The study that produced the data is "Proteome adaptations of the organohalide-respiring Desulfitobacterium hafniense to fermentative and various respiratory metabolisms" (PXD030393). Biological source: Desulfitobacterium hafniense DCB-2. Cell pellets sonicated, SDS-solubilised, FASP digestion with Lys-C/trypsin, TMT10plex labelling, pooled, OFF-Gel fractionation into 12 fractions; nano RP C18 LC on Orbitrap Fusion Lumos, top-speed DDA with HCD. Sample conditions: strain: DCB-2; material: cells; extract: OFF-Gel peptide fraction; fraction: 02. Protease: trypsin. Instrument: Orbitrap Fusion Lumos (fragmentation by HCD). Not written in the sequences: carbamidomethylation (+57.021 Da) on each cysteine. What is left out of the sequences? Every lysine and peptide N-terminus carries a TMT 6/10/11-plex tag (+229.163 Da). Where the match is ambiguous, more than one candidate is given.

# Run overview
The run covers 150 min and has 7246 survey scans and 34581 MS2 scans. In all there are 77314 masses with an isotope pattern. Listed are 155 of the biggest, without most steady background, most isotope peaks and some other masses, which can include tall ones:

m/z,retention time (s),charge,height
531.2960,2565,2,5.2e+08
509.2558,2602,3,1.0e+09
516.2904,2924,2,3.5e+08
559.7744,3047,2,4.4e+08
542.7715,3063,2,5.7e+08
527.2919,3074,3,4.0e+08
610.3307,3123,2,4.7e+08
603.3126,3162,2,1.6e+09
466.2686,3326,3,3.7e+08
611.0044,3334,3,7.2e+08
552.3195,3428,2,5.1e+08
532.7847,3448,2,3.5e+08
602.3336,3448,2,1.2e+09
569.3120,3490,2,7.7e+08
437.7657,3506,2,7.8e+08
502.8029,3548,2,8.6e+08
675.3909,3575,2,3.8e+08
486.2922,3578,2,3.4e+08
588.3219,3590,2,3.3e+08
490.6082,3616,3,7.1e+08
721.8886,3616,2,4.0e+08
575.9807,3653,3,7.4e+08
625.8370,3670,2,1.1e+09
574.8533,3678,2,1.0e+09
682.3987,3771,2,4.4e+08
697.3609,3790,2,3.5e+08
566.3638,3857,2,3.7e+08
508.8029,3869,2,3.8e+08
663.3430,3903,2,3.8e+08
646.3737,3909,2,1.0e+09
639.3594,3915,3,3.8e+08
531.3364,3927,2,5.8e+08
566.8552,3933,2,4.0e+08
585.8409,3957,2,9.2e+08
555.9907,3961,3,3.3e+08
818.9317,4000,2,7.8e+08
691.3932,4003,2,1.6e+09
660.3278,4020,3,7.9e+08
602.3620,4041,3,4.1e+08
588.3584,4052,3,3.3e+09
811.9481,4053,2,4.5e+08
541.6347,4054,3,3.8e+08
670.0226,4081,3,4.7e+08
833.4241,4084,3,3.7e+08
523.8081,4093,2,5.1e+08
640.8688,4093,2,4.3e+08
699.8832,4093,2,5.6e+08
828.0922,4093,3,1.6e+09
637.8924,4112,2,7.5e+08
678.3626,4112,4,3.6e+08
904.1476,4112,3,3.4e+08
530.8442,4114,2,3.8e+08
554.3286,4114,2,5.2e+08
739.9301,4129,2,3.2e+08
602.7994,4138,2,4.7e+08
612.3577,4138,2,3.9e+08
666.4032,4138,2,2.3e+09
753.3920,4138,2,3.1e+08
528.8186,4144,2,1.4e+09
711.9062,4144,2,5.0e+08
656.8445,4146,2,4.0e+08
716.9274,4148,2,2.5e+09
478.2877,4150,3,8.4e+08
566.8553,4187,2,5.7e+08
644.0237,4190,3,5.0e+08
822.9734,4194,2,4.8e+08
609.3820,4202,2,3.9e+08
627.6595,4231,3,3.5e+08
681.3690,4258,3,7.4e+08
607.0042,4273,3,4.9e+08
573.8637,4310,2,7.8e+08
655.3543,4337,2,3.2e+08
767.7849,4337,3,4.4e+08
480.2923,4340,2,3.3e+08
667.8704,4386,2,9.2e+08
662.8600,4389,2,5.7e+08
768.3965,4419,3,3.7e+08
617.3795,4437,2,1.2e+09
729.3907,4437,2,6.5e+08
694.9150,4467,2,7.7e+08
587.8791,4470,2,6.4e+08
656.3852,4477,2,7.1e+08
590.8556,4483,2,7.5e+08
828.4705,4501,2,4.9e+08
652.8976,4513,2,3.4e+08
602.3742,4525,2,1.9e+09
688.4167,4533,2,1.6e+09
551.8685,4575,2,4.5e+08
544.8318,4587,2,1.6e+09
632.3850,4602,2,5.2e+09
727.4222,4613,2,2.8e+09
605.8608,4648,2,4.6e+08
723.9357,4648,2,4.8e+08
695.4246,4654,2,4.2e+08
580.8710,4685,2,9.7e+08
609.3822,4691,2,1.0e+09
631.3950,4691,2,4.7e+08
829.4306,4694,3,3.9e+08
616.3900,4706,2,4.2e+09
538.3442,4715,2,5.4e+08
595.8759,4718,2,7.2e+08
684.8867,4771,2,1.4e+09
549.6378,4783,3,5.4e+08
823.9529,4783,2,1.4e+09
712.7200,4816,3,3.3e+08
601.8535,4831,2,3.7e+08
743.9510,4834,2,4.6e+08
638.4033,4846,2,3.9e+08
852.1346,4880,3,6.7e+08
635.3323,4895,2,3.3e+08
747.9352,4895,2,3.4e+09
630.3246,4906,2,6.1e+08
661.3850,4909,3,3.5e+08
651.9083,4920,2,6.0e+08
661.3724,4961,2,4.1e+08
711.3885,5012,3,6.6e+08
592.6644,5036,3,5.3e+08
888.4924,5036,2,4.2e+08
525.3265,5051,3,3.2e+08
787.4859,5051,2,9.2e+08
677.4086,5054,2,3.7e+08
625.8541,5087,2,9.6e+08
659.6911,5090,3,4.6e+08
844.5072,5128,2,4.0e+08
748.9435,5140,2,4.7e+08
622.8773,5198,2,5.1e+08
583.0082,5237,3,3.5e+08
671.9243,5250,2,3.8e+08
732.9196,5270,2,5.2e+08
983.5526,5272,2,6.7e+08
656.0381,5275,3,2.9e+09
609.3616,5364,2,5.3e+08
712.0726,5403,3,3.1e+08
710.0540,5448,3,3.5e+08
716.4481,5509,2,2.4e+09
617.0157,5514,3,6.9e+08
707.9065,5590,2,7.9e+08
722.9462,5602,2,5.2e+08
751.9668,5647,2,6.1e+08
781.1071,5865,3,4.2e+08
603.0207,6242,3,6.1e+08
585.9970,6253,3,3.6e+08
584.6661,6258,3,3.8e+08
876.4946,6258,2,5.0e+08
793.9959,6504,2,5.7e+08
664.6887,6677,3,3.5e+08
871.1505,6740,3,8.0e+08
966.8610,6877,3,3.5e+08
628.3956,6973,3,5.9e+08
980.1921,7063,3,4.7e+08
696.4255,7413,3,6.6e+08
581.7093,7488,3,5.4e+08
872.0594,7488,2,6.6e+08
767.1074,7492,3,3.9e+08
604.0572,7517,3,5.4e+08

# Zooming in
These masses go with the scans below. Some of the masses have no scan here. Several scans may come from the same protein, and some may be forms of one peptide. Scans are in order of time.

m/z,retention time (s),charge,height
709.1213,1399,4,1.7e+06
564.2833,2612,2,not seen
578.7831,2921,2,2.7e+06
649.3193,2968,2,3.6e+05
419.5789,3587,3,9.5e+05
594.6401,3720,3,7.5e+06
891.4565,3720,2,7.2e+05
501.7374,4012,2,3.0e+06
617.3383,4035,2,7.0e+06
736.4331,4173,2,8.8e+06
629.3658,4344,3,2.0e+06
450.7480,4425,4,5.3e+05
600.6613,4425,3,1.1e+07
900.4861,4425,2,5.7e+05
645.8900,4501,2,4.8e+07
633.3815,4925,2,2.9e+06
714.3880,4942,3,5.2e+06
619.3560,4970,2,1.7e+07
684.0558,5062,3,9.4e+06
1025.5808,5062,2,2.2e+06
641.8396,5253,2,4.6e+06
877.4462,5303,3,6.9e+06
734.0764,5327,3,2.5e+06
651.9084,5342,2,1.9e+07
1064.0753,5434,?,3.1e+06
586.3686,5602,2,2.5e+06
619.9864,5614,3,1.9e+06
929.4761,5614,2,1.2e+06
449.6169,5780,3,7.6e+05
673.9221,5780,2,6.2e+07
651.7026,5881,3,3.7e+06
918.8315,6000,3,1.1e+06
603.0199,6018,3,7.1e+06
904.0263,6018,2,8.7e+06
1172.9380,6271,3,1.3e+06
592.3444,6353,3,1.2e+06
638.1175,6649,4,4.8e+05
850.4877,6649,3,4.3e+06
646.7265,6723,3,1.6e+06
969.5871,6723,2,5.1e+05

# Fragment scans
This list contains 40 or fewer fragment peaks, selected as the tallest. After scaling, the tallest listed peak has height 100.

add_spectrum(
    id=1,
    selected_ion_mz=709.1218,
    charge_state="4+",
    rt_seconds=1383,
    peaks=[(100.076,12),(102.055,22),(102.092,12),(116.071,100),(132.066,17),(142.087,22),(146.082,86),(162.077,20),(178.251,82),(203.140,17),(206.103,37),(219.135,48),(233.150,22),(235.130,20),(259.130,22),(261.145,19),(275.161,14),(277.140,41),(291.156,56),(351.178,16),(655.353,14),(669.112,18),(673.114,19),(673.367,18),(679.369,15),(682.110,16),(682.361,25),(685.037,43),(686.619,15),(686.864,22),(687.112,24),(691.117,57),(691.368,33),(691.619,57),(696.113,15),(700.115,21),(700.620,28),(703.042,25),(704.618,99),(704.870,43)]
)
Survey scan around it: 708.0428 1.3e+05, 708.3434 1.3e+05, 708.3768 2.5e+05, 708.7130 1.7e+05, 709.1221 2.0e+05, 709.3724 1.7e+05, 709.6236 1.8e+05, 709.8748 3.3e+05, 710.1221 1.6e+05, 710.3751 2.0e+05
Peptide candidates: none found

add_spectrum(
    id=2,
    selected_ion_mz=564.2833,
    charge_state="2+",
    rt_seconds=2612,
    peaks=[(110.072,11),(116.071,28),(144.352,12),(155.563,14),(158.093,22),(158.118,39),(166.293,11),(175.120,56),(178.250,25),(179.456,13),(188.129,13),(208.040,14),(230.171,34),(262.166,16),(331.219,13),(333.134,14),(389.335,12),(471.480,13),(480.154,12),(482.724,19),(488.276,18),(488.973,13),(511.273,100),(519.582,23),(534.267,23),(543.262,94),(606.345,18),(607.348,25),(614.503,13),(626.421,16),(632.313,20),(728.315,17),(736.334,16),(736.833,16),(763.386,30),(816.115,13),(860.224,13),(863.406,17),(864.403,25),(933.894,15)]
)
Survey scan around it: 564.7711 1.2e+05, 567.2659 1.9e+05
Peptide candidates: unidentified

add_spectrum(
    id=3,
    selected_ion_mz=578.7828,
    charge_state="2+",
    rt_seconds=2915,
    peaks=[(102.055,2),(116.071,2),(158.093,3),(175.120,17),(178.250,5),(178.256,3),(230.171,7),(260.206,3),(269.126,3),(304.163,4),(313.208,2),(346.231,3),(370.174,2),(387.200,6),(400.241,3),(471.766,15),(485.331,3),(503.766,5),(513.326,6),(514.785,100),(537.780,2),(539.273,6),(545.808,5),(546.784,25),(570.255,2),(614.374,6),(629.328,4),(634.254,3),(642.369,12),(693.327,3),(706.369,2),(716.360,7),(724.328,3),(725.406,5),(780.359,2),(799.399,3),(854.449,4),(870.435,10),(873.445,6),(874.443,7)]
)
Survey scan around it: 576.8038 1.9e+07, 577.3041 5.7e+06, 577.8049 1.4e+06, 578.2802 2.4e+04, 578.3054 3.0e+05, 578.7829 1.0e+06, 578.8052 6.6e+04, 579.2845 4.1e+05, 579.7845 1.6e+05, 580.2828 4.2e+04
Peptide candidates:
* M(+15.99)SLEM(+15.99)ER | fairly high
Annotation:
102.055,Imm-E
158.093,y1-NH3
175.120,y1
230.171,whole tag
304.163,y2
387.200,y3-CH4SO
400.241,b2-CH4SO
513.326,b3-CH4SO
546.784,prec-CH4SO++
629.328,y5-CH4SO
642.369,b4-CH4SO
693.327,y5
706.369,b4
716.360,y6-CH4SO
780.359,y6

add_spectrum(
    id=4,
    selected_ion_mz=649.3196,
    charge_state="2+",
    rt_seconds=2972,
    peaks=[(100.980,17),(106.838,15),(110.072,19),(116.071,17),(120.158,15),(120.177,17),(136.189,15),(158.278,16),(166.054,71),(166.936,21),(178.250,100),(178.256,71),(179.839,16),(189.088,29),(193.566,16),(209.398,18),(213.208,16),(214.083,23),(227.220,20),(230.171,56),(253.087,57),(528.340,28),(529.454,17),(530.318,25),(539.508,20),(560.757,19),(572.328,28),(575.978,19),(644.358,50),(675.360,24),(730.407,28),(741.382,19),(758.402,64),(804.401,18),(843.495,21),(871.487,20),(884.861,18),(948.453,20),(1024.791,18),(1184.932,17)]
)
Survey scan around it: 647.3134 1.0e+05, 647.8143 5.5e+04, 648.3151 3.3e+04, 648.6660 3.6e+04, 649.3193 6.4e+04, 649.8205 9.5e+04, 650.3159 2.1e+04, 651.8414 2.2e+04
Peptide candidates:
* ATQNNISSSM(+15.99) | high
Annotation:
166.054,y1
189.088,y2-CH4SO
230.171,whole tag
253.087,y2
530.318,b3
644.358,b4
730.407,a5
741.382,b5-NH3
758.402,b5
843.495,a6
871.487,b6

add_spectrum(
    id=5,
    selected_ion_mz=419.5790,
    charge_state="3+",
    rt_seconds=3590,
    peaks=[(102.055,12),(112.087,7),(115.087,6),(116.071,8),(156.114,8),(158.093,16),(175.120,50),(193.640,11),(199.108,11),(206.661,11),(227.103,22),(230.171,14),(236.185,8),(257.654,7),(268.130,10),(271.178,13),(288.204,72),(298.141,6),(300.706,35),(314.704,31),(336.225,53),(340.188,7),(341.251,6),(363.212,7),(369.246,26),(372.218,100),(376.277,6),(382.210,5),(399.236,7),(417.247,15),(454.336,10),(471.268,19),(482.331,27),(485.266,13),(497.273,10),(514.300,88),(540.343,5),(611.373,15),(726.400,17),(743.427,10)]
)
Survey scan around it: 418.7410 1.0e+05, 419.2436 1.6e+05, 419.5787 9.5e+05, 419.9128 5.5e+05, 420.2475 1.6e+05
Peptide candidates:
* RLEDPELR | high
Annotation:
102.055,Imm-E
112.087,Imm-R-NH3
158.093,y1-NH3
175.120,y1
193.640,b1++
199.108,PE-CO internal
227.103,PE internal
230.171,whole tag
257.654,y4++
271.178,y2-NH3
288.204,y2
314.704,b3++
340.188,PEL internal
363.212,b4-H2O++
372.218,b4++
399.236,y3-H2O
417.247,y3
482.331,b2-NH3
485.266,b6++
497.273,y4-NH3
514.300,y4
611.373,b3-NH3
726.400,b4-NH3
743.427,b4

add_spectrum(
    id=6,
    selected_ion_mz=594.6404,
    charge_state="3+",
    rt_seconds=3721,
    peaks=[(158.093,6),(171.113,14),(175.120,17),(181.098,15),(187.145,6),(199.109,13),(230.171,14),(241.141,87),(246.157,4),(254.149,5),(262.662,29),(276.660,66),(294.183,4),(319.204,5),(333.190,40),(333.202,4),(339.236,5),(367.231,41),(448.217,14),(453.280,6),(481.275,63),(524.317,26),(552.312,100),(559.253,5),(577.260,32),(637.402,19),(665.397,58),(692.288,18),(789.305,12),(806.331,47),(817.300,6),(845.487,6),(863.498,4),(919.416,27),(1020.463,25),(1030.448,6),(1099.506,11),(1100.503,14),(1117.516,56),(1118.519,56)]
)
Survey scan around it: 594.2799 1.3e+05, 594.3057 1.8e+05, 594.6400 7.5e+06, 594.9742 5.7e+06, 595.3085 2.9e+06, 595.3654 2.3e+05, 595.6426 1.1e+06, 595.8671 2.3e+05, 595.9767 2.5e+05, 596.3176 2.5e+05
Peptide candidates:
* HNALPTINDEDSAR | high
Annotation:
158.093,y1-NH3
171.113,PT-CO internal
175.120,y1
181.098,PT-H2O internal
199.109,PT internal
230.171,whole tag
241.141,b2++
246.157,y2
276.660,b3++
333.190,y3
333.202,b4++
339.236,a1
367.231,b1
448.217,y4
453.280,a2
481.275,b2
524.317,a3
552.312,b3
577.260,y5
637.402,a4
665.397,b4
692.288,y6
789.305,y7-NH3
806.331,y7
845.487,b6-H2O
863.498,b6
919.416,y8
1020.463,y9
1099.506,y10-H2O
1100.503,y10-H2O M+1
1117.516,y10
1118.519,y10 M+1

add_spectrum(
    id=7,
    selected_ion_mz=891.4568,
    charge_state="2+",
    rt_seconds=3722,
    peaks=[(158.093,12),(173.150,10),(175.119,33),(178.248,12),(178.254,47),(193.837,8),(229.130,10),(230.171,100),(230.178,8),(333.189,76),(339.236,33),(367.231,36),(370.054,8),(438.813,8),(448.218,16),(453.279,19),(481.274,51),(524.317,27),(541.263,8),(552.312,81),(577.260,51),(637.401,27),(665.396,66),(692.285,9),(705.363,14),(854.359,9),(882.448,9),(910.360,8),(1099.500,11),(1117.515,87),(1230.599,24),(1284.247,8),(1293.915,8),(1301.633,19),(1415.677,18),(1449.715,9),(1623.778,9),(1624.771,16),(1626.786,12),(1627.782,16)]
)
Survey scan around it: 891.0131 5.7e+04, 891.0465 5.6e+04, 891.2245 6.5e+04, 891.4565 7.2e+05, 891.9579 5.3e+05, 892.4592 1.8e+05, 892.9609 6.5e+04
The same neutral mass as scan 6, in a different charge state and at about the same time. Recurring here: that scan's b3, b4, y1, y3, y4, y5, y6 and y10.
Peptide candidates:
* HNALPTINDEDSAR | high
Annotation:
158.093,y1-NH3
175.119,y1
229.130,y2-NH3
230.171,whole tag
333.189,y3
339.236,a1
367.231,b1
448.218,y4
453.279,a2
481.274,b2
524.317,a3
541.263,PTIND internal
552.312,b3
577.260,y5
637.401,a4
665.396,b4
692.285,y6
882.448,prec-H2O++
1099.500,y10-H2O
1117.515,y10
1230.599,y11
1301.633,y12
1415.677,y13
1449.715,b11

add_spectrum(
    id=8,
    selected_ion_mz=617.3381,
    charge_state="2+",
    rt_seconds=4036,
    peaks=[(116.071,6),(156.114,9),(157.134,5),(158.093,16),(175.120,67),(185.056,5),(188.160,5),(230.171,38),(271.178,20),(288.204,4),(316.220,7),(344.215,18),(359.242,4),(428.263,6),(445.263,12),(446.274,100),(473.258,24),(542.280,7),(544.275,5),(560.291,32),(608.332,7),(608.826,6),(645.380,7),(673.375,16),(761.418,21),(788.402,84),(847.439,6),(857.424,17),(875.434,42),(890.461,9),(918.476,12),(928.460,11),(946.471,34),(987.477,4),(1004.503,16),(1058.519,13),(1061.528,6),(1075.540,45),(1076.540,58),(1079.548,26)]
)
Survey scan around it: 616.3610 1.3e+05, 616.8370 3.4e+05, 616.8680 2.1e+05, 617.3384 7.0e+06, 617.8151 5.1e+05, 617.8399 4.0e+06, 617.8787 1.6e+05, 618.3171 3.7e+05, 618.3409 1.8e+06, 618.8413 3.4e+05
Peptide candidates:
* NESLDSALR | high
Annotation:
158.093,y1-NH3
175.120,y1
230.171,whole tag
271.178,y2-NH3
288.204,y2
316.220,a1
344.215,b1
359.242,y3
428.263,y4-H2O
445.263,a2
446.274,y4
473.258,b2
542.280,b3-H2O
544.275,y5-NH3
560.291,b3
608.332,prec-H2O++
608.826,prec-NH3++
645.380,a4
673.375,b4
761.418,y7
788.402,b5
847.439,a6
857.424,b6-H2O
875.434,b6
890.461,y8
918.476,a7
928.460,b7-H2O
946.471,b7

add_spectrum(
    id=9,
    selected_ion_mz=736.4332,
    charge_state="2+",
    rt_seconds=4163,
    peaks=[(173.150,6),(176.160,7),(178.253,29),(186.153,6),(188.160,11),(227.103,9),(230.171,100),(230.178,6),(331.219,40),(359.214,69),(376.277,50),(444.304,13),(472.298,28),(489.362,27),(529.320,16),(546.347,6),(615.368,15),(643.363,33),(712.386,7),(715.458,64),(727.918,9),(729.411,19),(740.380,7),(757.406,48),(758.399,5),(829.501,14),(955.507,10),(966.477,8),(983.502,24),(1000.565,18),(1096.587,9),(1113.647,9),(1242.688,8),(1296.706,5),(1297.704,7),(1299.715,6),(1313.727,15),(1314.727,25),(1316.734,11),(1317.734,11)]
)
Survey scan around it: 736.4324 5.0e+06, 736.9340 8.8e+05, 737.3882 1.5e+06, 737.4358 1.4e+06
Peptide candidates:
* EIGNNPEIK | high
Annotation:
227.103,PE internal
230.171,whole tag
331.219,a1
359.214,b1
376.277,y1
444.304,a2
472.298,b2
489.362,y2
529.320,b3
615.368,a4
643.363,b4
715.458,y4
727.918,prec-NH3++
729.411,a5
740.380,b5-NH3
757.406,b5
829.501,y5
955.507,a7
966.477,b7-NH3
983.502,b7
1000.565,y7
1096.587,b8
1113.647,y8

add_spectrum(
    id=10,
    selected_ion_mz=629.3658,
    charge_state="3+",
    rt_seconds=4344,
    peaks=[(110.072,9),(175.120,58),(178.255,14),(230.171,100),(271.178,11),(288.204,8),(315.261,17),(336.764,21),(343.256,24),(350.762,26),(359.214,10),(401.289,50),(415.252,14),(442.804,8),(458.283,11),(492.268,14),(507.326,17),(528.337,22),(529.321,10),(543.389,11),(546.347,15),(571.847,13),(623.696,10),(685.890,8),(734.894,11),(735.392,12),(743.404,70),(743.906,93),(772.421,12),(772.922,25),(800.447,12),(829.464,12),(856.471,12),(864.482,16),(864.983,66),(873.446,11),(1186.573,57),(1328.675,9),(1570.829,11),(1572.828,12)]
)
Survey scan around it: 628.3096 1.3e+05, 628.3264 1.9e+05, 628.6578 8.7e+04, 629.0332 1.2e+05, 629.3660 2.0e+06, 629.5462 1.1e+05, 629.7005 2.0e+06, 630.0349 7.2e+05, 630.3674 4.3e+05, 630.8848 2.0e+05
Peptide candidates:
* LKPSEENNDILR | high
Annotation:
175.120,y1
230.171,whole tag
271.178,y2-NH3
288.204,y2
315.261,a1
343.256,b1
350.762,b2++
401.289,y3
442.804,b4++
507.326,b5++
571.847,b6++
623.696,prec-NH3+++
685.890,b8++
734.894,b9-NH3++
735.392,b9-NH3++ M+1
743.404,b9++
743.906,b9++ M+1
772.421,y11++
873.446,y7
1186.573,y10

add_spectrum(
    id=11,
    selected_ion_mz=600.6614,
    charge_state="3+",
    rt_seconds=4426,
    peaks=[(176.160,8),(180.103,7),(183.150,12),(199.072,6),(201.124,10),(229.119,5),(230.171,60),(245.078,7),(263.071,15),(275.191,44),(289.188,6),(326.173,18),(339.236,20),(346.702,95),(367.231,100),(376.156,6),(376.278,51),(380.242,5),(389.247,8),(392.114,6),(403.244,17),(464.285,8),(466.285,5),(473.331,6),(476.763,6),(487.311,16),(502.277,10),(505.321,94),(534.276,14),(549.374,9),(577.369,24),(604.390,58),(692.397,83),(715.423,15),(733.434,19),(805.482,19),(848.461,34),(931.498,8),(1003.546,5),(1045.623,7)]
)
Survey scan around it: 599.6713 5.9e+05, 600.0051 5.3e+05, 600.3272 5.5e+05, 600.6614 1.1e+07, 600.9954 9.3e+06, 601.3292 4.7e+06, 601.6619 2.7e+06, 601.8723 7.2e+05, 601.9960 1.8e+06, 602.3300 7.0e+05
Peptide candidates:
* HPIDLM(+15.99)DEVEK | high
Annotation:
201.124,ID-CO internal
229.119,ID internal
230.171,whole tag
245.078,DE internal
263.071,M(+15.99)D internal
289.188,b3++
326.173,PID internal
339.236,a1
346.702,b4++
367.231,b1
376.156,DLM(+15.99) internal
376.278,y1
392.114,M(+15.99)DE internal
403.244,b5++
464.285,b2
476.763,b6++
487.311,y2-H2O
505.321,y2
534.276,b7++
549.374,a3
577.369,b3
604.390,y3
692.397,b4
715.423,y4-H2O
733.434,y4
805.482,b5
848.461,y5
931.498,y6-CH4SO
1003.546,b7-CH4SO

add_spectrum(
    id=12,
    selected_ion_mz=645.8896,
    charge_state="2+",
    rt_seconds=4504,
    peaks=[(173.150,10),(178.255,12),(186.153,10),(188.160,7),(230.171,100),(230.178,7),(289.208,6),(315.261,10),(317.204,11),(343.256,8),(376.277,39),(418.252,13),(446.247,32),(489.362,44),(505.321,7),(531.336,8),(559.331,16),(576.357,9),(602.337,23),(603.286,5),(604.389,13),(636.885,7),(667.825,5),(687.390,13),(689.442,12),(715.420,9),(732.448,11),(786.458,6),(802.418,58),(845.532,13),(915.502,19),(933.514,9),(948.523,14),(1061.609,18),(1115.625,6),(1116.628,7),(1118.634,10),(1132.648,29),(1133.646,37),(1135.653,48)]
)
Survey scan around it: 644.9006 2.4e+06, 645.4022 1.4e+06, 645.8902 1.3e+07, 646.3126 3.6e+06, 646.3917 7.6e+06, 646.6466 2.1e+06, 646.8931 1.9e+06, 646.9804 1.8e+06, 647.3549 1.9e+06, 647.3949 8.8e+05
Peptide candidates:
* SELQDLK | high
Annotation:
230.171,whole tag
289.208,a1
317.204,b1
376.277,y1
418.252,a2
446.247,b2
489.362,y2
531.336,a3
559.331,b3
604.389,y3
636.885,prec-H2O++
687.390,b4
715.420,y4-NH3
732.448,y4
802.418,b5
845.532,y5
915.502,b6

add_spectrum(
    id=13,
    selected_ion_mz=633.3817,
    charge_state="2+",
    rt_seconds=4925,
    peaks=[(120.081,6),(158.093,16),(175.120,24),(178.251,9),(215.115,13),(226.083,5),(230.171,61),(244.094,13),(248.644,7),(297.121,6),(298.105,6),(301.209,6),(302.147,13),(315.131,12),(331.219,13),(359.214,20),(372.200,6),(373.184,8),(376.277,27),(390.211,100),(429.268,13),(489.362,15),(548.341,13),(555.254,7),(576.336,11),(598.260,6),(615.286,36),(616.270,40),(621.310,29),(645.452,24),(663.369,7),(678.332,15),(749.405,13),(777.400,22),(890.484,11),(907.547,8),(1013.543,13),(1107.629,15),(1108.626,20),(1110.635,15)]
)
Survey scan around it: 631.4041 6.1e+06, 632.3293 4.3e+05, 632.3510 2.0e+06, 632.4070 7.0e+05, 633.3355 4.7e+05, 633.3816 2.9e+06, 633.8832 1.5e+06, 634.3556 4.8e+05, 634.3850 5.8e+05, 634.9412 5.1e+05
Peptide candidates:
* EFDGVIK | high
Annotation:
120.081,Imm-F
230.171,whole tag
331.219,a1
359.214,b1
376.277,y1
489.362,y2
621.310,b3
645.452,y4
678.332,b4
749.405,a5
777.400,b5
890.484,b6
907.547,y6

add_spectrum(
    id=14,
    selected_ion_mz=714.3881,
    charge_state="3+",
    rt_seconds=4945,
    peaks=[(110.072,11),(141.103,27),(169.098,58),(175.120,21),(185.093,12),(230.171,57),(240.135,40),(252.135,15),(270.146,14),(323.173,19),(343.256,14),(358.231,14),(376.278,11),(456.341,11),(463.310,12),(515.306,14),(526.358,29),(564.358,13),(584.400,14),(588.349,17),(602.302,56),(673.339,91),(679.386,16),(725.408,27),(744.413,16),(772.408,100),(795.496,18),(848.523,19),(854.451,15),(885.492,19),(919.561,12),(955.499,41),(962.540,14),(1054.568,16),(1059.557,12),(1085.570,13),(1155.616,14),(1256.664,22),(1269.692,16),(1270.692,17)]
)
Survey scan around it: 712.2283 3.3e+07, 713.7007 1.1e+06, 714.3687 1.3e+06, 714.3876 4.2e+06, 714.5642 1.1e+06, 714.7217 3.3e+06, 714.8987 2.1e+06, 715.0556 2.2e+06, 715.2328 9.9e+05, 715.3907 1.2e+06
Peptide candidates:
* QEDAVITTVTEHNSVLR | high
Annotation:
110.072,Imm-H
175.120,y1
230.171,whole tag
358.231,b1
588.349,y5
602.302,b3
673.339,b4
725.408,y6
744.413,a5
772.408,b5
854.451,y7
885.492,b6
955.499,y8
1054.568,y9
1155.616,y10
1256.664,y11
1269.692,b10-H2O
1270.692,b10-H2O M+1

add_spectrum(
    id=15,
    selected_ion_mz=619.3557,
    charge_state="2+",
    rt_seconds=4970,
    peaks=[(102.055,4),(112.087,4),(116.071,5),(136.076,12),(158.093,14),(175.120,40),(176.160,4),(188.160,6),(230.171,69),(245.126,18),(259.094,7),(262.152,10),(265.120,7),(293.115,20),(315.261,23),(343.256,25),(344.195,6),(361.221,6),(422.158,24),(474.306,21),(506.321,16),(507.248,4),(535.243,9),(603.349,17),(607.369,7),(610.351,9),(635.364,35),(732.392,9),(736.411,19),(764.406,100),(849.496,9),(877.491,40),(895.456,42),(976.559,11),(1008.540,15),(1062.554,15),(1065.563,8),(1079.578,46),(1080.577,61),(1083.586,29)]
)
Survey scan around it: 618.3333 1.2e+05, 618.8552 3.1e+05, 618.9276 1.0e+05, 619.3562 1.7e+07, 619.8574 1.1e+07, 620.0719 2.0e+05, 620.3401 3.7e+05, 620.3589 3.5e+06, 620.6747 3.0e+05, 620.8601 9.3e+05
Peptide candidates:
* IYEEIVSR | high
Annotation:
102.055,Imm-E
112.087,Imm-R-NH3
136.076,Imm-Y
158.093,y1-NH3
175.120,y1
230.171,whole tag
245.126,y2-NH3
259.094,EE internal
262.152,y2
265.120,YE-CO internal
293.115,YE internal
315.261,a1
343.256,b1
344.195,y3-NH3
361.221,y3
422.158,YEE internal
474.306,y4
506.321,b2
535.243,YEEI internal
603.349,y5
607.369,a3
610.351,prec-H2O++
635.364,b3
732.392,y6
736.411,a4
764.406,b4
849.496,a5
877.491,b5
895.456,y7
976.559,b6

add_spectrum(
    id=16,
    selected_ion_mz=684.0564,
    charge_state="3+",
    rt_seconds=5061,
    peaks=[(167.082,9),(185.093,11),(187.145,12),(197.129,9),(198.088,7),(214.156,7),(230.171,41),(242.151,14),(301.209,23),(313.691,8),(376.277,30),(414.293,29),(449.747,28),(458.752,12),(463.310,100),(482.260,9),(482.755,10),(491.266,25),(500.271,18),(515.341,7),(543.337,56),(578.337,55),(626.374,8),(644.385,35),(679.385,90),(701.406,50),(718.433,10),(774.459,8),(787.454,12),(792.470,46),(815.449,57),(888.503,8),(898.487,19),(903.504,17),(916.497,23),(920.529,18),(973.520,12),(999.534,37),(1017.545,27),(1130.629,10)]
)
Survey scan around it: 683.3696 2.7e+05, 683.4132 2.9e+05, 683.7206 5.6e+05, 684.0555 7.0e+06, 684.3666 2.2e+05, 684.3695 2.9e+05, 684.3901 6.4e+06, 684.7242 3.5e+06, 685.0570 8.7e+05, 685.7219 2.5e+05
Peptide candidates:
* AIETGNTTLQLTDSK | high
Annotation:
214.156,LQ-CO internal
230.171,whole tag
242.151,LQ internal
301.209,b1
376.277,y1
414.293,b2
463.310,y2
515.341,a3
543.337,b3
578.337,y3
626.374,b4-H2O
644.385,b4
679.385,y4
701.406,b5
774.459,y5-H2O
787.454,a6
792.470,y5
815.449,b6
888.503,a7
898.487,b7-H2O
903.504,y6-NH3
916.497,b7
920.529,y6
999.534,b8-H2O
1017.545,b8
1130.629,b9

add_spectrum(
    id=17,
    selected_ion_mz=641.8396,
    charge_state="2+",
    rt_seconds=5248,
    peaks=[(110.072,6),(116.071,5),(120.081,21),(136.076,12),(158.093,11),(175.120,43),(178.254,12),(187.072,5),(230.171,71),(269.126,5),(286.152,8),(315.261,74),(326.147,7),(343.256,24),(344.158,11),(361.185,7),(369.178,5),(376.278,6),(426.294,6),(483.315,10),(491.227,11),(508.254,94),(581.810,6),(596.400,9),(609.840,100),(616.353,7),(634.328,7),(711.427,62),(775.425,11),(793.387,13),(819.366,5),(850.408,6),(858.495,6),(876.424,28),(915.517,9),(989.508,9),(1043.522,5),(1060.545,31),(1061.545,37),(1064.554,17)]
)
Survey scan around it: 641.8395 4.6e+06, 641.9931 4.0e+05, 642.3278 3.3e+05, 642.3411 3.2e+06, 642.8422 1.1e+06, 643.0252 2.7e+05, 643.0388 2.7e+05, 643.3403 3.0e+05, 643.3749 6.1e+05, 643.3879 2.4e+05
Peptide candidates:
* IM(+15.99)GLDFGER | high
Annotation:
120.081,Imm-F
158.093,y1-NH3
175.120,y1
230.171,whole tag
286.152,y2-H2O
315.261,a1
343.256,b1
344.158,y3-NH3
361.185,y3
426.294,b2-CH4SO
483.315,b3-CH4SO
491.227,y4-NH3
508.254,y4
596.400,b4-CH4SO
609.840,prec-CH4SO++
711.427,b5-CH4SO
775.425,b5
793.387,y7
858.495,b6-CH4SO
876.424,y8-CH4SO
915.517,b7-CH4SO

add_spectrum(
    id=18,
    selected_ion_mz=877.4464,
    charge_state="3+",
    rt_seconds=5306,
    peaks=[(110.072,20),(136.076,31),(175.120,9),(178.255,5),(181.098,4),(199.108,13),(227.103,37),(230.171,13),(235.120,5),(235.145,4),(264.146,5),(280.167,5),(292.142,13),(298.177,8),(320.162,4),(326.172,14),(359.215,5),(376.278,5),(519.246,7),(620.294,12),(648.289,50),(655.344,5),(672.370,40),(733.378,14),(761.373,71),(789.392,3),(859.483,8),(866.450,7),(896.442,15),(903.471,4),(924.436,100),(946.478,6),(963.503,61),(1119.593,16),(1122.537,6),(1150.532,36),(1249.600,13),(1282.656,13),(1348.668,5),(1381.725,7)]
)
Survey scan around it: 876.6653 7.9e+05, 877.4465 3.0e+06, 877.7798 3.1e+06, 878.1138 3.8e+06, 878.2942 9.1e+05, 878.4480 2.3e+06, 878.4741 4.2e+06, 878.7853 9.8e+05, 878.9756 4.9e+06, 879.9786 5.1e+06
Peptide candidates:
* ECELYPEVVYGVPGHPTVAER | high
Annotation:
110.072,Imm-H
136.076,Imm-Y
175.120,y1
181.098,PT-H2O internal
199.108,PT internal
227.103,PE internal
230.171,whole tag
235.120,HP internal
280.167,PTV-H2O internal
292.142,PGH internal
298.177,PTV internal
320.162,VYG internal
326.172,PEV internal
359.215,b1
519.246,b2
620.294,a3
648.289,b3
655.344,y6-NH3
672.370,y6
733.378,a4
761.373,b4
866.450,y8
896.442,a5
924.436,b5
946.478,y9-NH3
963.503,y9
1119.593,y11
1122.537,a7
1150.532,b7
1249.600,b8
1282.656,y12
1348.668,b9
1381.725,y13

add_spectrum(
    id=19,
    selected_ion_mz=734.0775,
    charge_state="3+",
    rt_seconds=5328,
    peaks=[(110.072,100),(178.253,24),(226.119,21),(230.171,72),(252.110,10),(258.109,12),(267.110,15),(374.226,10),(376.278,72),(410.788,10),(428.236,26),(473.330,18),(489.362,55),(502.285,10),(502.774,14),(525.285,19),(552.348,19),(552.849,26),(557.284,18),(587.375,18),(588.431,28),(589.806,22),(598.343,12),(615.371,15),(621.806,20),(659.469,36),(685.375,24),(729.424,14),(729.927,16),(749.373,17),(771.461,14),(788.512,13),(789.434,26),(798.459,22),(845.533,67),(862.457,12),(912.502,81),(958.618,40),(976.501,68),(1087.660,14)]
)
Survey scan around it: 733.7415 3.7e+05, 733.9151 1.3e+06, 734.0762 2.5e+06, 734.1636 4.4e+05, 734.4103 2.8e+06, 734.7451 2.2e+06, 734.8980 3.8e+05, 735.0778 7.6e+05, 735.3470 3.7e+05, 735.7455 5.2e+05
Peptide candidates:
* M(+15.99)DIGSLNHEIGEAVIK | high
Annotation:
110.072,Imm-H
230.171,whole tag
252.110,NH internal
258.109,GEA internal
267.110,HE internal
376.278,y1
428.236,b2-CH4SO
489.362,y2
557.284,b8++
588.431,y3
598.343,b4-CH4SO
621.806,b9++
659.469,y4
685.375,b5-CH4SO
749.373,b5
788.512,y5
798.459,y13++
845.533,y6
862.457,b6
912.502,y15++
958.618,y7
976.501,b7
1087.660,y8

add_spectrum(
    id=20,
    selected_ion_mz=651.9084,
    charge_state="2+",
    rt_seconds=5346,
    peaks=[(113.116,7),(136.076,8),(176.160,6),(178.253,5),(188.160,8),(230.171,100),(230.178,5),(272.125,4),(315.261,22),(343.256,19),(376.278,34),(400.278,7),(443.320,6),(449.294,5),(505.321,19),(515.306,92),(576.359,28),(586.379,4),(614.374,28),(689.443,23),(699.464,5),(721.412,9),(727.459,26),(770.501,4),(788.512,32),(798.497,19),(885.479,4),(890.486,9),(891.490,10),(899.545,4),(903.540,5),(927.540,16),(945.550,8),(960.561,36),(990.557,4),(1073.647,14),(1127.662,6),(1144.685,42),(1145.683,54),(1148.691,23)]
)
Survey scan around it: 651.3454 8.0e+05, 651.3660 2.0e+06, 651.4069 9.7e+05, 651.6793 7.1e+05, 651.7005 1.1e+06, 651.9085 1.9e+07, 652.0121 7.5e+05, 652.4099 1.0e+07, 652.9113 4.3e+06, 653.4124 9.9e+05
Peptide candidates:
* IGDVLAEK | high
Annotation:
230.171,whole tag
272.125,GDV internal
315.261,a1
343.256,b1
376.278,y1
400.278,b2
505.321,y2
515.306,b3
576.359,y3
586.379,a4
614.374,b4
689.443,y4
699.464,a5
727.459,b5
770.501,y5-H2O
788.512,y5
798.497,b6
899.545,a7
903.540,y6
927.540,b7
960.561,y7

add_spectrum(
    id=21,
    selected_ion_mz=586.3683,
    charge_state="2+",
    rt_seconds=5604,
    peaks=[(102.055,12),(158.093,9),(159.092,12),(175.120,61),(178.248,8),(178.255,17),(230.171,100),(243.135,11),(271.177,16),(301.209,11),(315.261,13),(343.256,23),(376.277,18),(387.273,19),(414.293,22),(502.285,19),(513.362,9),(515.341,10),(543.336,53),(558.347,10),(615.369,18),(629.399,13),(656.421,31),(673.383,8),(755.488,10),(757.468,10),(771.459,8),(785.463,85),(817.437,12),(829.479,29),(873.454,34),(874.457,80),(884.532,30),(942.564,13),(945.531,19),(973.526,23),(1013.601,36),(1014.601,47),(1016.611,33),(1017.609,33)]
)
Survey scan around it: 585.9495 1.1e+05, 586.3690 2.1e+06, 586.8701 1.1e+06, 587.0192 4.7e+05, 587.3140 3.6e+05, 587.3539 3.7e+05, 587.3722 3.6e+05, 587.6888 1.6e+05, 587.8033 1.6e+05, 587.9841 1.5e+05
Peptide candidates:
* LAELEVIR | high
Annotation:
102.055,Imm-E
158.093,y1-NH3
175.120,y1
230.171,whole tag
243.135,EL internal
271.177,y2-NH3
315.261,a1
343.256,b1
387.273,y3
414.293,b2
515.341,a3
543.336,b3
629.399,y5
656.421,b4
757.468,a5
785.463,b5
829.479,y7
884.532,b6

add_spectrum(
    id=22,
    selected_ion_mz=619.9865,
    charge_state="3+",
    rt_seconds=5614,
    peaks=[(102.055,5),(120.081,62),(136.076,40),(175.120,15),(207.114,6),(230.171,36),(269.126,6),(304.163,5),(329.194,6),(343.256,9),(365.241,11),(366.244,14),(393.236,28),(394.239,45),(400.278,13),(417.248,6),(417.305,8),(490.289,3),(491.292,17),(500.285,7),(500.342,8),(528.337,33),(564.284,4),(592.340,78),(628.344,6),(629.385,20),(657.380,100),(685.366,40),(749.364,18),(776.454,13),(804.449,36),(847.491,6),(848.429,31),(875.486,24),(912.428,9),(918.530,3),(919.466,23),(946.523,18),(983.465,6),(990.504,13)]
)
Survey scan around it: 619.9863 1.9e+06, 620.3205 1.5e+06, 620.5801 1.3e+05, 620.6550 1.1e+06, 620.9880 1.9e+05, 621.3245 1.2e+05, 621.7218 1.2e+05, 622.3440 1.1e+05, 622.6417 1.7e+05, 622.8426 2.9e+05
Peptide candidates:
* LGQEFAAYGQM(+15.99)LER | high
Annotation:
102.055,Imm-E
120.081,Imm-F
136.076,Imm-Y
175.120,y1
230.171,whole tag
304.163,y2
343.256,b1
400.278,b2
417.248,y3
500.285,y4-CH4SO
500.342,a3
528.337,b3
564.284,y4
628.344,y5-CH4SO
629.385,a4
657.380,b4
685.366,y6-CH4SO
749.364,y6
776.454,a5
804.449,b5
847.491,a6
848.429,y7-CH4SO
875.486,b6
912.428,y7
918.530,a7
919.466,y8-CH4SO
946.523,b7
983.465,y8
990.504,y9-CH4SO

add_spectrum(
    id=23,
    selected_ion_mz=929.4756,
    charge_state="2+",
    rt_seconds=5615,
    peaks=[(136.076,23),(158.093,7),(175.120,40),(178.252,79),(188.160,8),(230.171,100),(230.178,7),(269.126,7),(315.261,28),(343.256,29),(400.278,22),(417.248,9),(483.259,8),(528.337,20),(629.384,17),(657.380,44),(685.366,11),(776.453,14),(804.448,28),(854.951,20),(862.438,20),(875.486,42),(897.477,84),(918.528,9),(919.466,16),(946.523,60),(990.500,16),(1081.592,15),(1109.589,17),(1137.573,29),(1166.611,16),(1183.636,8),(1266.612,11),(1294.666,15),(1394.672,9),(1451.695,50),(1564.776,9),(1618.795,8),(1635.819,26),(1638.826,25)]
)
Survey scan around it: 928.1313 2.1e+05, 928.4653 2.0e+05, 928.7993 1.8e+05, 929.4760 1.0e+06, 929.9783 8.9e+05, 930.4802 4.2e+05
The same neutral mass as scan 22, in a different charge state and at about the same time. The peaks in common include scan 22's b2, b3, b4, b5, b6, b7, y1 and y3.
Peptide candidates:
* LGQEFAAYGQM(+15.99)LER | high
Annotation:
136.076,Imm-Y
158.093,y1-NH3
175.120,y1
230.171,whole tag
315.261,a1
343.256,b1
400.278,b2
417.248,y3
528.337,b3
629.384,a4
657.380,b4
685.366,y6-CH4SO
776.453,a5
804.448,b5
875.486,b6
897.477,prec-CH4SO++
918.528,a7
919.466,y8-CH4SO
946.523,b7
990.500,y9-CH4SO
1081.592,a8
1109.589,b8
1137.573,y10-CH4SO
1166.611,b9
1266.612,y11-CH4SO
1294.666,b10
1394.672,y12-CH4SO
1451.695,y13-CH4SO

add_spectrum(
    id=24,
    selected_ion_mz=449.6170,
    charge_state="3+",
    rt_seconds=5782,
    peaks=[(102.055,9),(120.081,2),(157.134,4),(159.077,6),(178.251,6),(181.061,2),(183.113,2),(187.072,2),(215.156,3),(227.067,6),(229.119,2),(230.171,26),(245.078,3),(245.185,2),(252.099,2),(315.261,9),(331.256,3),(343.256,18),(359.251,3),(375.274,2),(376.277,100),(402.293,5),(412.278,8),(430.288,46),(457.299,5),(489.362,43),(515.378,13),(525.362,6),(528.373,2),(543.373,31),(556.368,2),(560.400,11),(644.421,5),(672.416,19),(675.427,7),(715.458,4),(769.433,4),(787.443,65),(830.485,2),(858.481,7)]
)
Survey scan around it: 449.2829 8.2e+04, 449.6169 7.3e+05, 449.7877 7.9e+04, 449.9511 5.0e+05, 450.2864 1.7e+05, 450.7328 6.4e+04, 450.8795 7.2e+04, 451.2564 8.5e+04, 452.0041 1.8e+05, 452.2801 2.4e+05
Peptide candidates:
* LSLEDALK | high
Annotation:
102.055,Imm-E
159.077,DA-CO internal
187.072,DA internal
227.067,ED-H2O internal
230.171,whole tag
245.078,ED internal
245.185,y2++
315.261,a1
343.256,b1
359.251,y1-NH3
376.277,y1
402.293,a2
412.278,b2-H2O
430.288,b2
489.362,y2
515.378,a3
525.362,b3-H2O
543.373,b3
560.400,y3
644.421,a4
672.416,b4
675.427,y4
769.433,b5-H2O
787.443,b5
830.485,a6
858.481,b6

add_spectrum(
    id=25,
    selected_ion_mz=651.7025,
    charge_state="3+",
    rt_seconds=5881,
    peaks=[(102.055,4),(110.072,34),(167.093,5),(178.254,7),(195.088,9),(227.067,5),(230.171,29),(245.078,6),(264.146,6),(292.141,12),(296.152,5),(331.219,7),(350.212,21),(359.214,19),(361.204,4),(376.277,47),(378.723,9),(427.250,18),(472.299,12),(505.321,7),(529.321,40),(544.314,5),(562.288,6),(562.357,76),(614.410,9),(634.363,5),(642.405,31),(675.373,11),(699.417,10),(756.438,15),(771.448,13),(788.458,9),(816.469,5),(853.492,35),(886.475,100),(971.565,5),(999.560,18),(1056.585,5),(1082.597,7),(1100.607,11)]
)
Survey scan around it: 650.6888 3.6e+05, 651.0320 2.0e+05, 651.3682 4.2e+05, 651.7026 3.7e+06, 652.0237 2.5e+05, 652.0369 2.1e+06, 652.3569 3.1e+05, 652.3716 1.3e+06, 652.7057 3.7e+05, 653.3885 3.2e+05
Peptide candidates:
* ELGIEDLTPGHWK | high
Annotation:
102.055,Imm-E
110.072,Imm-H
167.093,GH-CO internal
195.088,GH internal
227.067,ED-H2O internal
230.171,whole tag
245.078,ED internal
292.141,PGH internal
331.219,a1
350.212,y3++
359.214,b1
376.277,y1
378.723,y4++
427.250,y5++
472.299,b2
529.321,b3
562.357,y2
614.410,a4
642.405,b4
699.417,y3
756.438,y4
771.448,b5
853.492,y5
886.475,b6
971.565,a7
999.560,b7
1082.597,b8-H2O
1100.607,b8

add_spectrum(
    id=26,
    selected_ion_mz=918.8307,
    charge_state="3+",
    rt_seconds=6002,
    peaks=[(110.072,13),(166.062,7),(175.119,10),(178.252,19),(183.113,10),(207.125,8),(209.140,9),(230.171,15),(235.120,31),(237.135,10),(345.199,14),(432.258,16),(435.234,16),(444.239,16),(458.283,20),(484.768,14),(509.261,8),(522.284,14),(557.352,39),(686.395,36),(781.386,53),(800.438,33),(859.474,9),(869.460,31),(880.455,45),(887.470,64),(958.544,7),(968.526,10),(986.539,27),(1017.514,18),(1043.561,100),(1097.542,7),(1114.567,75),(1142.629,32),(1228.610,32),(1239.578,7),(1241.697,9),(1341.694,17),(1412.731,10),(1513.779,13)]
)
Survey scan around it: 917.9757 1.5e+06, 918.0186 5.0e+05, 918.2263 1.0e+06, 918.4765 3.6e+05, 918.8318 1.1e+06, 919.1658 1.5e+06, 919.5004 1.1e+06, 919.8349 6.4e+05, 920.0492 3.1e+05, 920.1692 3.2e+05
Peptide candidates:
* DLVENSVGVVTAINPHVGYEVASR | high
Annotation:
110.072,Imm-H
175.119,y1
207.125,PH-CO internal
209.140,HV-CO internal
230.171,whole tag
235.120,PH internal
237.135,HV internal
345.199,b1
432.258,y4
458.283,b2
509.261,y9++
557.352,b3
686.395,b4
781.386,y7
800.438,b5
859.474,a6
869.460,b6-H2O
880.455,y8
887.470,b6
958.544,a7
968.526,b7-H2O
986.539,b7
1017.514,y9
1043.561,b8
1097.542,y10-NH3
1114.567,y10
1142.629,b9
1228.610,y11
1241.697,b10
1341.694,y12
1412.731,y13
1513.779,y14

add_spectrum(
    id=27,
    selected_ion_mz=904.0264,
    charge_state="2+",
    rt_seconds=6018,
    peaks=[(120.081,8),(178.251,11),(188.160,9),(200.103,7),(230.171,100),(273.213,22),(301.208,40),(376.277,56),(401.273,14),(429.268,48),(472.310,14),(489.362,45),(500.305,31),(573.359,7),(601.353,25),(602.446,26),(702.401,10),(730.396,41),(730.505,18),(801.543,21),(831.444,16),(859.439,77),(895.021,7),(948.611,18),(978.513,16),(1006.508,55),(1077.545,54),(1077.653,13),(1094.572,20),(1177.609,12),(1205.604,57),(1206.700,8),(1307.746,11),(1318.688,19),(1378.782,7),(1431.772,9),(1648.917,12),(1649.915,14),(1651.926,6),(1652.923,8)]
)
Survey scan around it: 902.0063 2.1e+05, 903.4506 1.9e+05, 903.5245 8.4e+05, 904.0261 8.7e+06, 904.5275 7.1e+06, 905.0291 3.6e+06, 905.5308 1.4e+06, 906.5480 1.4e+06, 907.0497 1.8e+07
Peptide candidates:
* AQATEEFAQILK | high
Annotation:
120.081,Imm-F
200.103,QA internal
230.171,whole tag
273.213,a1
301.208,b1
376.277,y1
401.273,a2
429.268,b2
472.310,a3
489.362,y2
500.305,b3
573.359,a4
601.353,b4
602.446,y3
702.401,a5
730.396,b5
730.505,y4
801.543,y5
831.444,a6
859.439,b6
895.021,prec-H2O++
948.611,y6
978.513,a7
1006.508,b7
1077.545,b8
1077.653,y7
1177.609,a9
1205.604,b9
1206.700,y8
1307.746,y9
1318.688,b10
1378.782,y10
1431.772,b11

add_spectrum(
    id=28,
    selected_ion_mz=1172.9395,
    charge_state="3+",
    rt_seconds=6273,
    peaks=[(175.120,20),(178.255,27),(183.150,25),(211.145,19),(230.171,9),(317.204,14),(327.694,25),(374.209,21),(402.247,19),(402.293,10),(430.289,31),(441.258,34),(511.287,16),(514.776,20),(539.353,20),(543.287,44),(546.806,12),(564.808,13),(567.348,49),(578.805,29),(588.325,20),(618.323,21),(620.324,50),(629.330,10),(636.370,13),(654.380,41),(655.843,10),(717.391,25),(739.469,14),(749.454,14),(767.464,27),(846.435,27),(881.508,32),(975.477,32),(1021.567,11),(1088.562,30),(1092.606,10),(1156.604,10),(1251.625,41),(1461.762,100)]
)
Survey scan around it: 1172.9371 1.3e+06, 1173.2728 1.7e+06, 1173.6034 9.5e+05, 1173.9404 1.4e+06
Peptide candidates:
* SLHSINM(+15.99)GATAVGTGLNADPIYIEEVSENLR | high
Annotation:
175.120,y1
183.150,PI-CO internal
211.145,PI internal
230.171,whole tag
317.204,b1
327.694,b4++
374.209,PIY internal
402.247,y3
402.293,a2
430.289,b2
441.258,b6++
514.776,b7++
539.353,a3
543.287,b8++
567.348,b3
578.805,b9++
618.323,y5
620.324,b10-H2O++
629.330,b10++
636.370,b4-H2O
654.380,b4
655.843,b11-H2O++
717.391,y6
739.469,a5
749.454,b5-H2O
767.464,b5
846.435,y7
881.508,b6
975.477,y8
1021.567,b8-CH4SO
1088.562,y9
1092.606,b9-CH4SO
1156.604,b9
1251.625,y10
1461.762,y12

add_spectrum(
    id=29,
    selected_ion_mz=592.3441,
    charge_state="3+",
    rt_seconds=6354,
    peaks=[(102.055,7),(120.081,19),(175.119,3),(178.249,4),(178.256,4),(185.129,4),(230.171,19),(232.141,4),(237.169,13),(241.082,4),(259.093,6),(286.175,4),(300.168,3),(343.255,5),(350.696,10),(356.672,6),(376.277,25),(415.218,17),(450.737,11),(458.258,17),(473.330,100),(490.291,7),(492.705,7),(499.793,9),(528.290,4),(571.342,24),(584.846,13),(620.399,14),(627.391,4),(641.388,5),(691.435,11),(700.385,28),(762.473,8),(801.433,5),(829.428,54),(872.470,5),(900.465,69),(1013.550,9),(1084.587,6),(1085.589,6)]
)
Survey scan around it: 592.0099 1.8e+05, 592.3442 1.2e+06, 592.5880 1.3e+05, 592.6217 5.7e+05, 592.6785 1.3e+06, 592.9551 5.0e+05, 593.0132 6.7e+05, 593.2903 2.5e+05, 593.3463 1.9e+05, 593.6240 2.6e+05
Peptide candidates:
* NNLEEALAAFPK | high
Annotation:
102.055,Imm-E
120.081,Imm-F
185.129,AL internal
230.171,whole tag
237.169,y2++
241.082,EE-H2O internal
259.093,EE internal
376.277,y1
458.258,b2
473.330,y2
571.342,b3
620.399,y3
691.435,y4
700.385,b4
762.473,y5
801.433,a5
829.428,b5
872.470,a6
900.465,b6
1013.550,b7
1084.587,b8
1085.589,b8 M+1

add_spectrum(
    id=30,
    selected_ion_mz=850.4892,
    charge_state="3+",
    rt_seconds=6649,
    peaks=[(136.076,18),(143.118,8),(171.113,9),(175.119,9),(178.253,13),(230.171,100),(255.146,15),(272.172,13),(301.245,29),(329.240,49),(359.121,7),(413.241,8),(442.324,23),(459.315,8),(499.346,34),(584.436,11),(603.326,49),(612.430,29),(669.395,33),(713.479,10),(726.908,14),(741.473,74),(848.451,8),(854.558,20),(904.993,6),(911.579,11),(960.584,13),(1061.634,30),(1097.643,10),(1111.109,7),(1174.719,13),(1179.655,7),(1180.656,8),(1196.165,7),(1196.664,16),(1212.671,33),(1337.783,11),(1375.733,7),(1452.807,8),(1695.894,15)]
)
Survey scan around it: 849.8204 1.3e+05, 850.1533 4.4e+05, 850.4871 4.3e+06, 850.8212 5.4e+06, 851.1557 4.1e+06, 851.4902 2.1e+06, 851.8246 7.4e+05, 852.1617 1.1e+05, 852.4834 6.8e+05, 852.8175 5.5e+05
Peptide candidates:
* VLGLEIGADDYITKPFSPR | fairly high
* VIGLELGADDYITKPFSPR | very low
Mass alone cannot separate the I and L versions.
Annotation for the leading candidate:
136.076,Imm-Y
143.118,LG-CO internal
171.113,LG internal
175.119,y1
230.171,whole tag
255.146,y2-NH3
272.172,y2
301.245,a1
329.240,b1
359.121,GADD internal
413.241,LGLE internal
442.324,b2
459.315,TK internal
499.346,b3
584.436,a4
603.326,y5
612.430,b4
669.395,y9++
713.479,a5
726.908,y10++
741.473,b5
848.451,y13++
854.558,b6
904.993,y14++
911.579,b7
960.584,y6
1061.634,y7
1097.643,b9
1111.109,y18++
1174.719,y8
1179.655,b18-NH3++
1212.671,b10
1337.783,y9
1375.733,b11
1452.807,y10
1695.894,y13

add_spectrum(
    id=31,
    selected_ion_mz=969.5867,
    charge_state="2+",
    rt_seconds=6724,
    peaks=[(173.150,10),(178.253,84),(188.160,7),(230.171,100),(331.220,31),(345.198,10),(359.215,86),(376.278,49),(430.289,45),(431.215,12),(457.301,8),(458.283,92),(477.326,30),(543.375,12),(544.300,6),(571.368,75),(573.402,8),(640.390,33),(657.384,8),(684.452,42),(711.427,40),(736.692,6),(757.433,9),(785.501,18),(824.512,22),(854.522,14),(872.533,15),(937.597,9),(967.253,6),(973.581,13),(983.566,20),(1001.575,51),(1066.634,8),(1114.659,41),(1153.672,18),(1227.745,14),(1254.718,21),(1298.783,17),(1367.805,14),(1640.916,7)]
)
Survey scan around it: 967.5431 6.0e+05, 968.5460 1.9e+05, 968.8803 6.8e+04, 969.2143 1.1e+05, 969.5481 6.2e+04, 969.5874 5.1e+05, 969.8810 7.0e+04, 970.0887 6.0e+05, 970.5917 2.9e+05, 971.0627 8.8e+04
Peptide candidates:
* EVILTSELIAYTK | high
Annotation:
230.171,whole tag
331.220,a1
359.215,b1
376.278,y1
430.289,a2
431.215,LTSE internal
458.283,b2
477.326,y2
543.375,a3
571.368,b3
640.390,y3
684.452,b4
711.427,y4
785.501,b5
824.512,y5
854.522,b6-H2O
872.533,b6
937.597,y6
973.581,a7
983.566,b7-H2O
1001.575,b7
1066.634,y7
1114.659,b8
1153.672,y8
1227.745,b9
1254.718,y9
1298.783,b10
1367.805,y10

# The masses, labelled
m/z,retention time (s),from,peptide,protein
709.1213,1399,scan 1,unlabelled,-
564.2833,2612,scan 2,unlabelled,-
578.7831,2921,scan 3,M(+15.99)SLEM(+15.99)ER,recF
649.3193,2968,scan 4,ATQNNISSSM(+15.99),Outer membrane efflux protein (B8FWI2)
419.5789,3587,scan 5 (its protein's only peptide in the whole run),RLEDPELR,N-acyl-D-amino-acid deacylase (B8FYQ8) (rests on one peptide)
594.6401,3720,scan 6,HNALPTINDEDSAR,Outer membrane efflux protein (B8FWI2)
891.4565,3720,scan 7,HNALPTINDEDSAR,Outer membrane efflux protein (B8FWI2)
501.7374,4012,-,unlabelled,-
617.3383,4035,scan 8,NESLDSALR,rpsU
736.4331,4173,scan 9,EIGNNPEIK,MazG family protein (B8FZC0)
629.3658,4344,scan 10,LKPSEENNDILR,Stage 0 sporulation protein A homolog (B8FT44)
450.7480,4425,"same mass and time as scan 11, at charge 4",HPIDLM(+15.99)DEVEK,prfC
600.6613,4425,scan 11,HPIDLM(+15.99)DEVEK,prfC
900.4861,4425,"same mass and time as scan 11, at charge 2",HPIDLM(+15.99)DEVEK,prfC
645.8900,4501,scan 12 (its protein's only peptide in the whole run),SELQDLK,cbiM (rests on one peptide)
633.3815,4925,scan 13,EFDGVIK,Aspartate ammonia-lyase (B8FVF8)
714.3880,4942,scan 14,QEDAVITTVTEHNSVLR,cysteine desulfurase (B8FSD7)
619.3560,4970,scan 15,IYEEIVSR,MazG family protein (B8FZC0)
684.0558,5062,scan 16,AIETGNTTLQLTDSK,Outer membrane efflux protein (B8FWI2)
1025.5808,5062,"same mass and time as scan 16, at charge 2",AIETGNTTLQLTDSK,Outer membrane efflux protein (B8FWI2)
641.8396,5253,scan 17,IM(+15.99)GLDFGER,Dhaf_3562
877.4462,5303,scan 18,ECELYPEVVYGVPGHPTVAER,MazG family protein (B8FZC0)
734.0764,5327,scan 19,M(+15.99)DIGSLNHEIGEAVIK,Aspartate ammonia-lyase (B8FVF8)
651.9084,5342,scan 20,IGDVLAEK,prfC
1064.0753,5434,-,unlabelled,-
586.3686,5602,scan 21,LAELEVIR,recF
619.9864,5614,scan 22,LGQEFAAYGQM(+15.99)LER,Aspartate ammonia-lyase (B8FVF8)
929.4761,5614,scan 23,LGQEFAAYGQM(+15.99)LER,Aspartate ammonia-lyase (B8FVF8)
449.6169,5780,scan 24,LSLEDALK,Outer membrane efflux protein (B8FWI2)
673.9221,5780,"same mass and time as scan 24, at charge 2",LSLEDALK,Outer membrane efflux protein (B8FWI2)
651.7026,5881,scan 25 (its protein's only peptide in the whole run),ELGIEDLTPGHWK,"Sulfur relay protein, TusE/DsrC/DsvC family (B8FX30) (rests on one peptide)"
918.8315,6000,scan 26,DLVENSVGVVTAINPHVGYEVASR,Aspartate ammonia-lyase (B8FVF8)
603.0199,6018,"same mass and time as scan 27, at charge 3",AQATEEFAQILK,Dhaf_3562
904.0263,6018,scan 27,AQATEEFAQILK,Dhaf_3562
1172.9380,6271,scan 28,SLHSINM(+15.99)GATAVGTGLNADPIYIEEVSENLR,Aspartate ammonia-lyase (B8FVF8)
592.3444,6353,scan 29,NNLEEALAAFPK,recF
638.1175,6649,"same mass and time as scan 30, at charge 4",VLGLEIGADDYITKPFSPR,Stage 0 sporulation protein A homolog (B8FT44)
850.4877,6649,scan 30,VLGLEIGADDYITKPFSPR,Stage 0 sporulation protein A homolog (B8FT44)
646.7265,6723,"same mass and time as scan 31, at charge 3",EVILTSELIAYTK,Outer membrane efflux protein (B8FWI2)
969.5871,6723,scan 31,EVILTSELIAYTK,Outer membrane efflux protein (B8FWI2)

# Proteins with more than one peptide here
- Scans 3, 21 and 29: 3 peptides of DNA replication and repair protein RecF (recF, B8FXW8). These scans cover residues 231-242, 248-254 and 293-300 of its 365 residues.
- Scans 4, 6, 7, 16, 24 and 31: 5 peptides of Outer membrane efflux protein (Dhaf_4479, B8FWI2). These scans cover residues 67-89, 104-117, 209-218 and 232-244 of its 395 residues.
- Scans 9, 15 and 18: 3 peptides of MazG family protein (Dhaf_0134, B8FZC0). These scans cover residues 68-75, 79-99 and 482-490 of its 493 residues.
- Scans 10 and 30: 2 peptides of Stage 0 sporulation protein A homolog (Dhaf_4050, B8FT44). These scans cover residues 91-109 and 122-133 of its 227 residues.
- Scans 11 and 20: 2 peptides of Peptide chain release factor 3 (prfC, B8G1M0). These scans cover residues 149-159 and 374-381 of its 529 residues.
- Scans 13, 19, 22, 23, 26 and 28: 5 peptides of Aspartate ammonia-lyase (Dhaf_4355, B8FVF8). These scans cover residues 57-72, 173-179, 193-206, 217-247 and 396-419 of its 474 residues.
- Scans 17 and 27: 2 peptides of Putative pre-16S rRNA nuclease (Dhaf_3562, B8FQB9). These scans cover residues 3-11 and 69-80 of its 142 residues.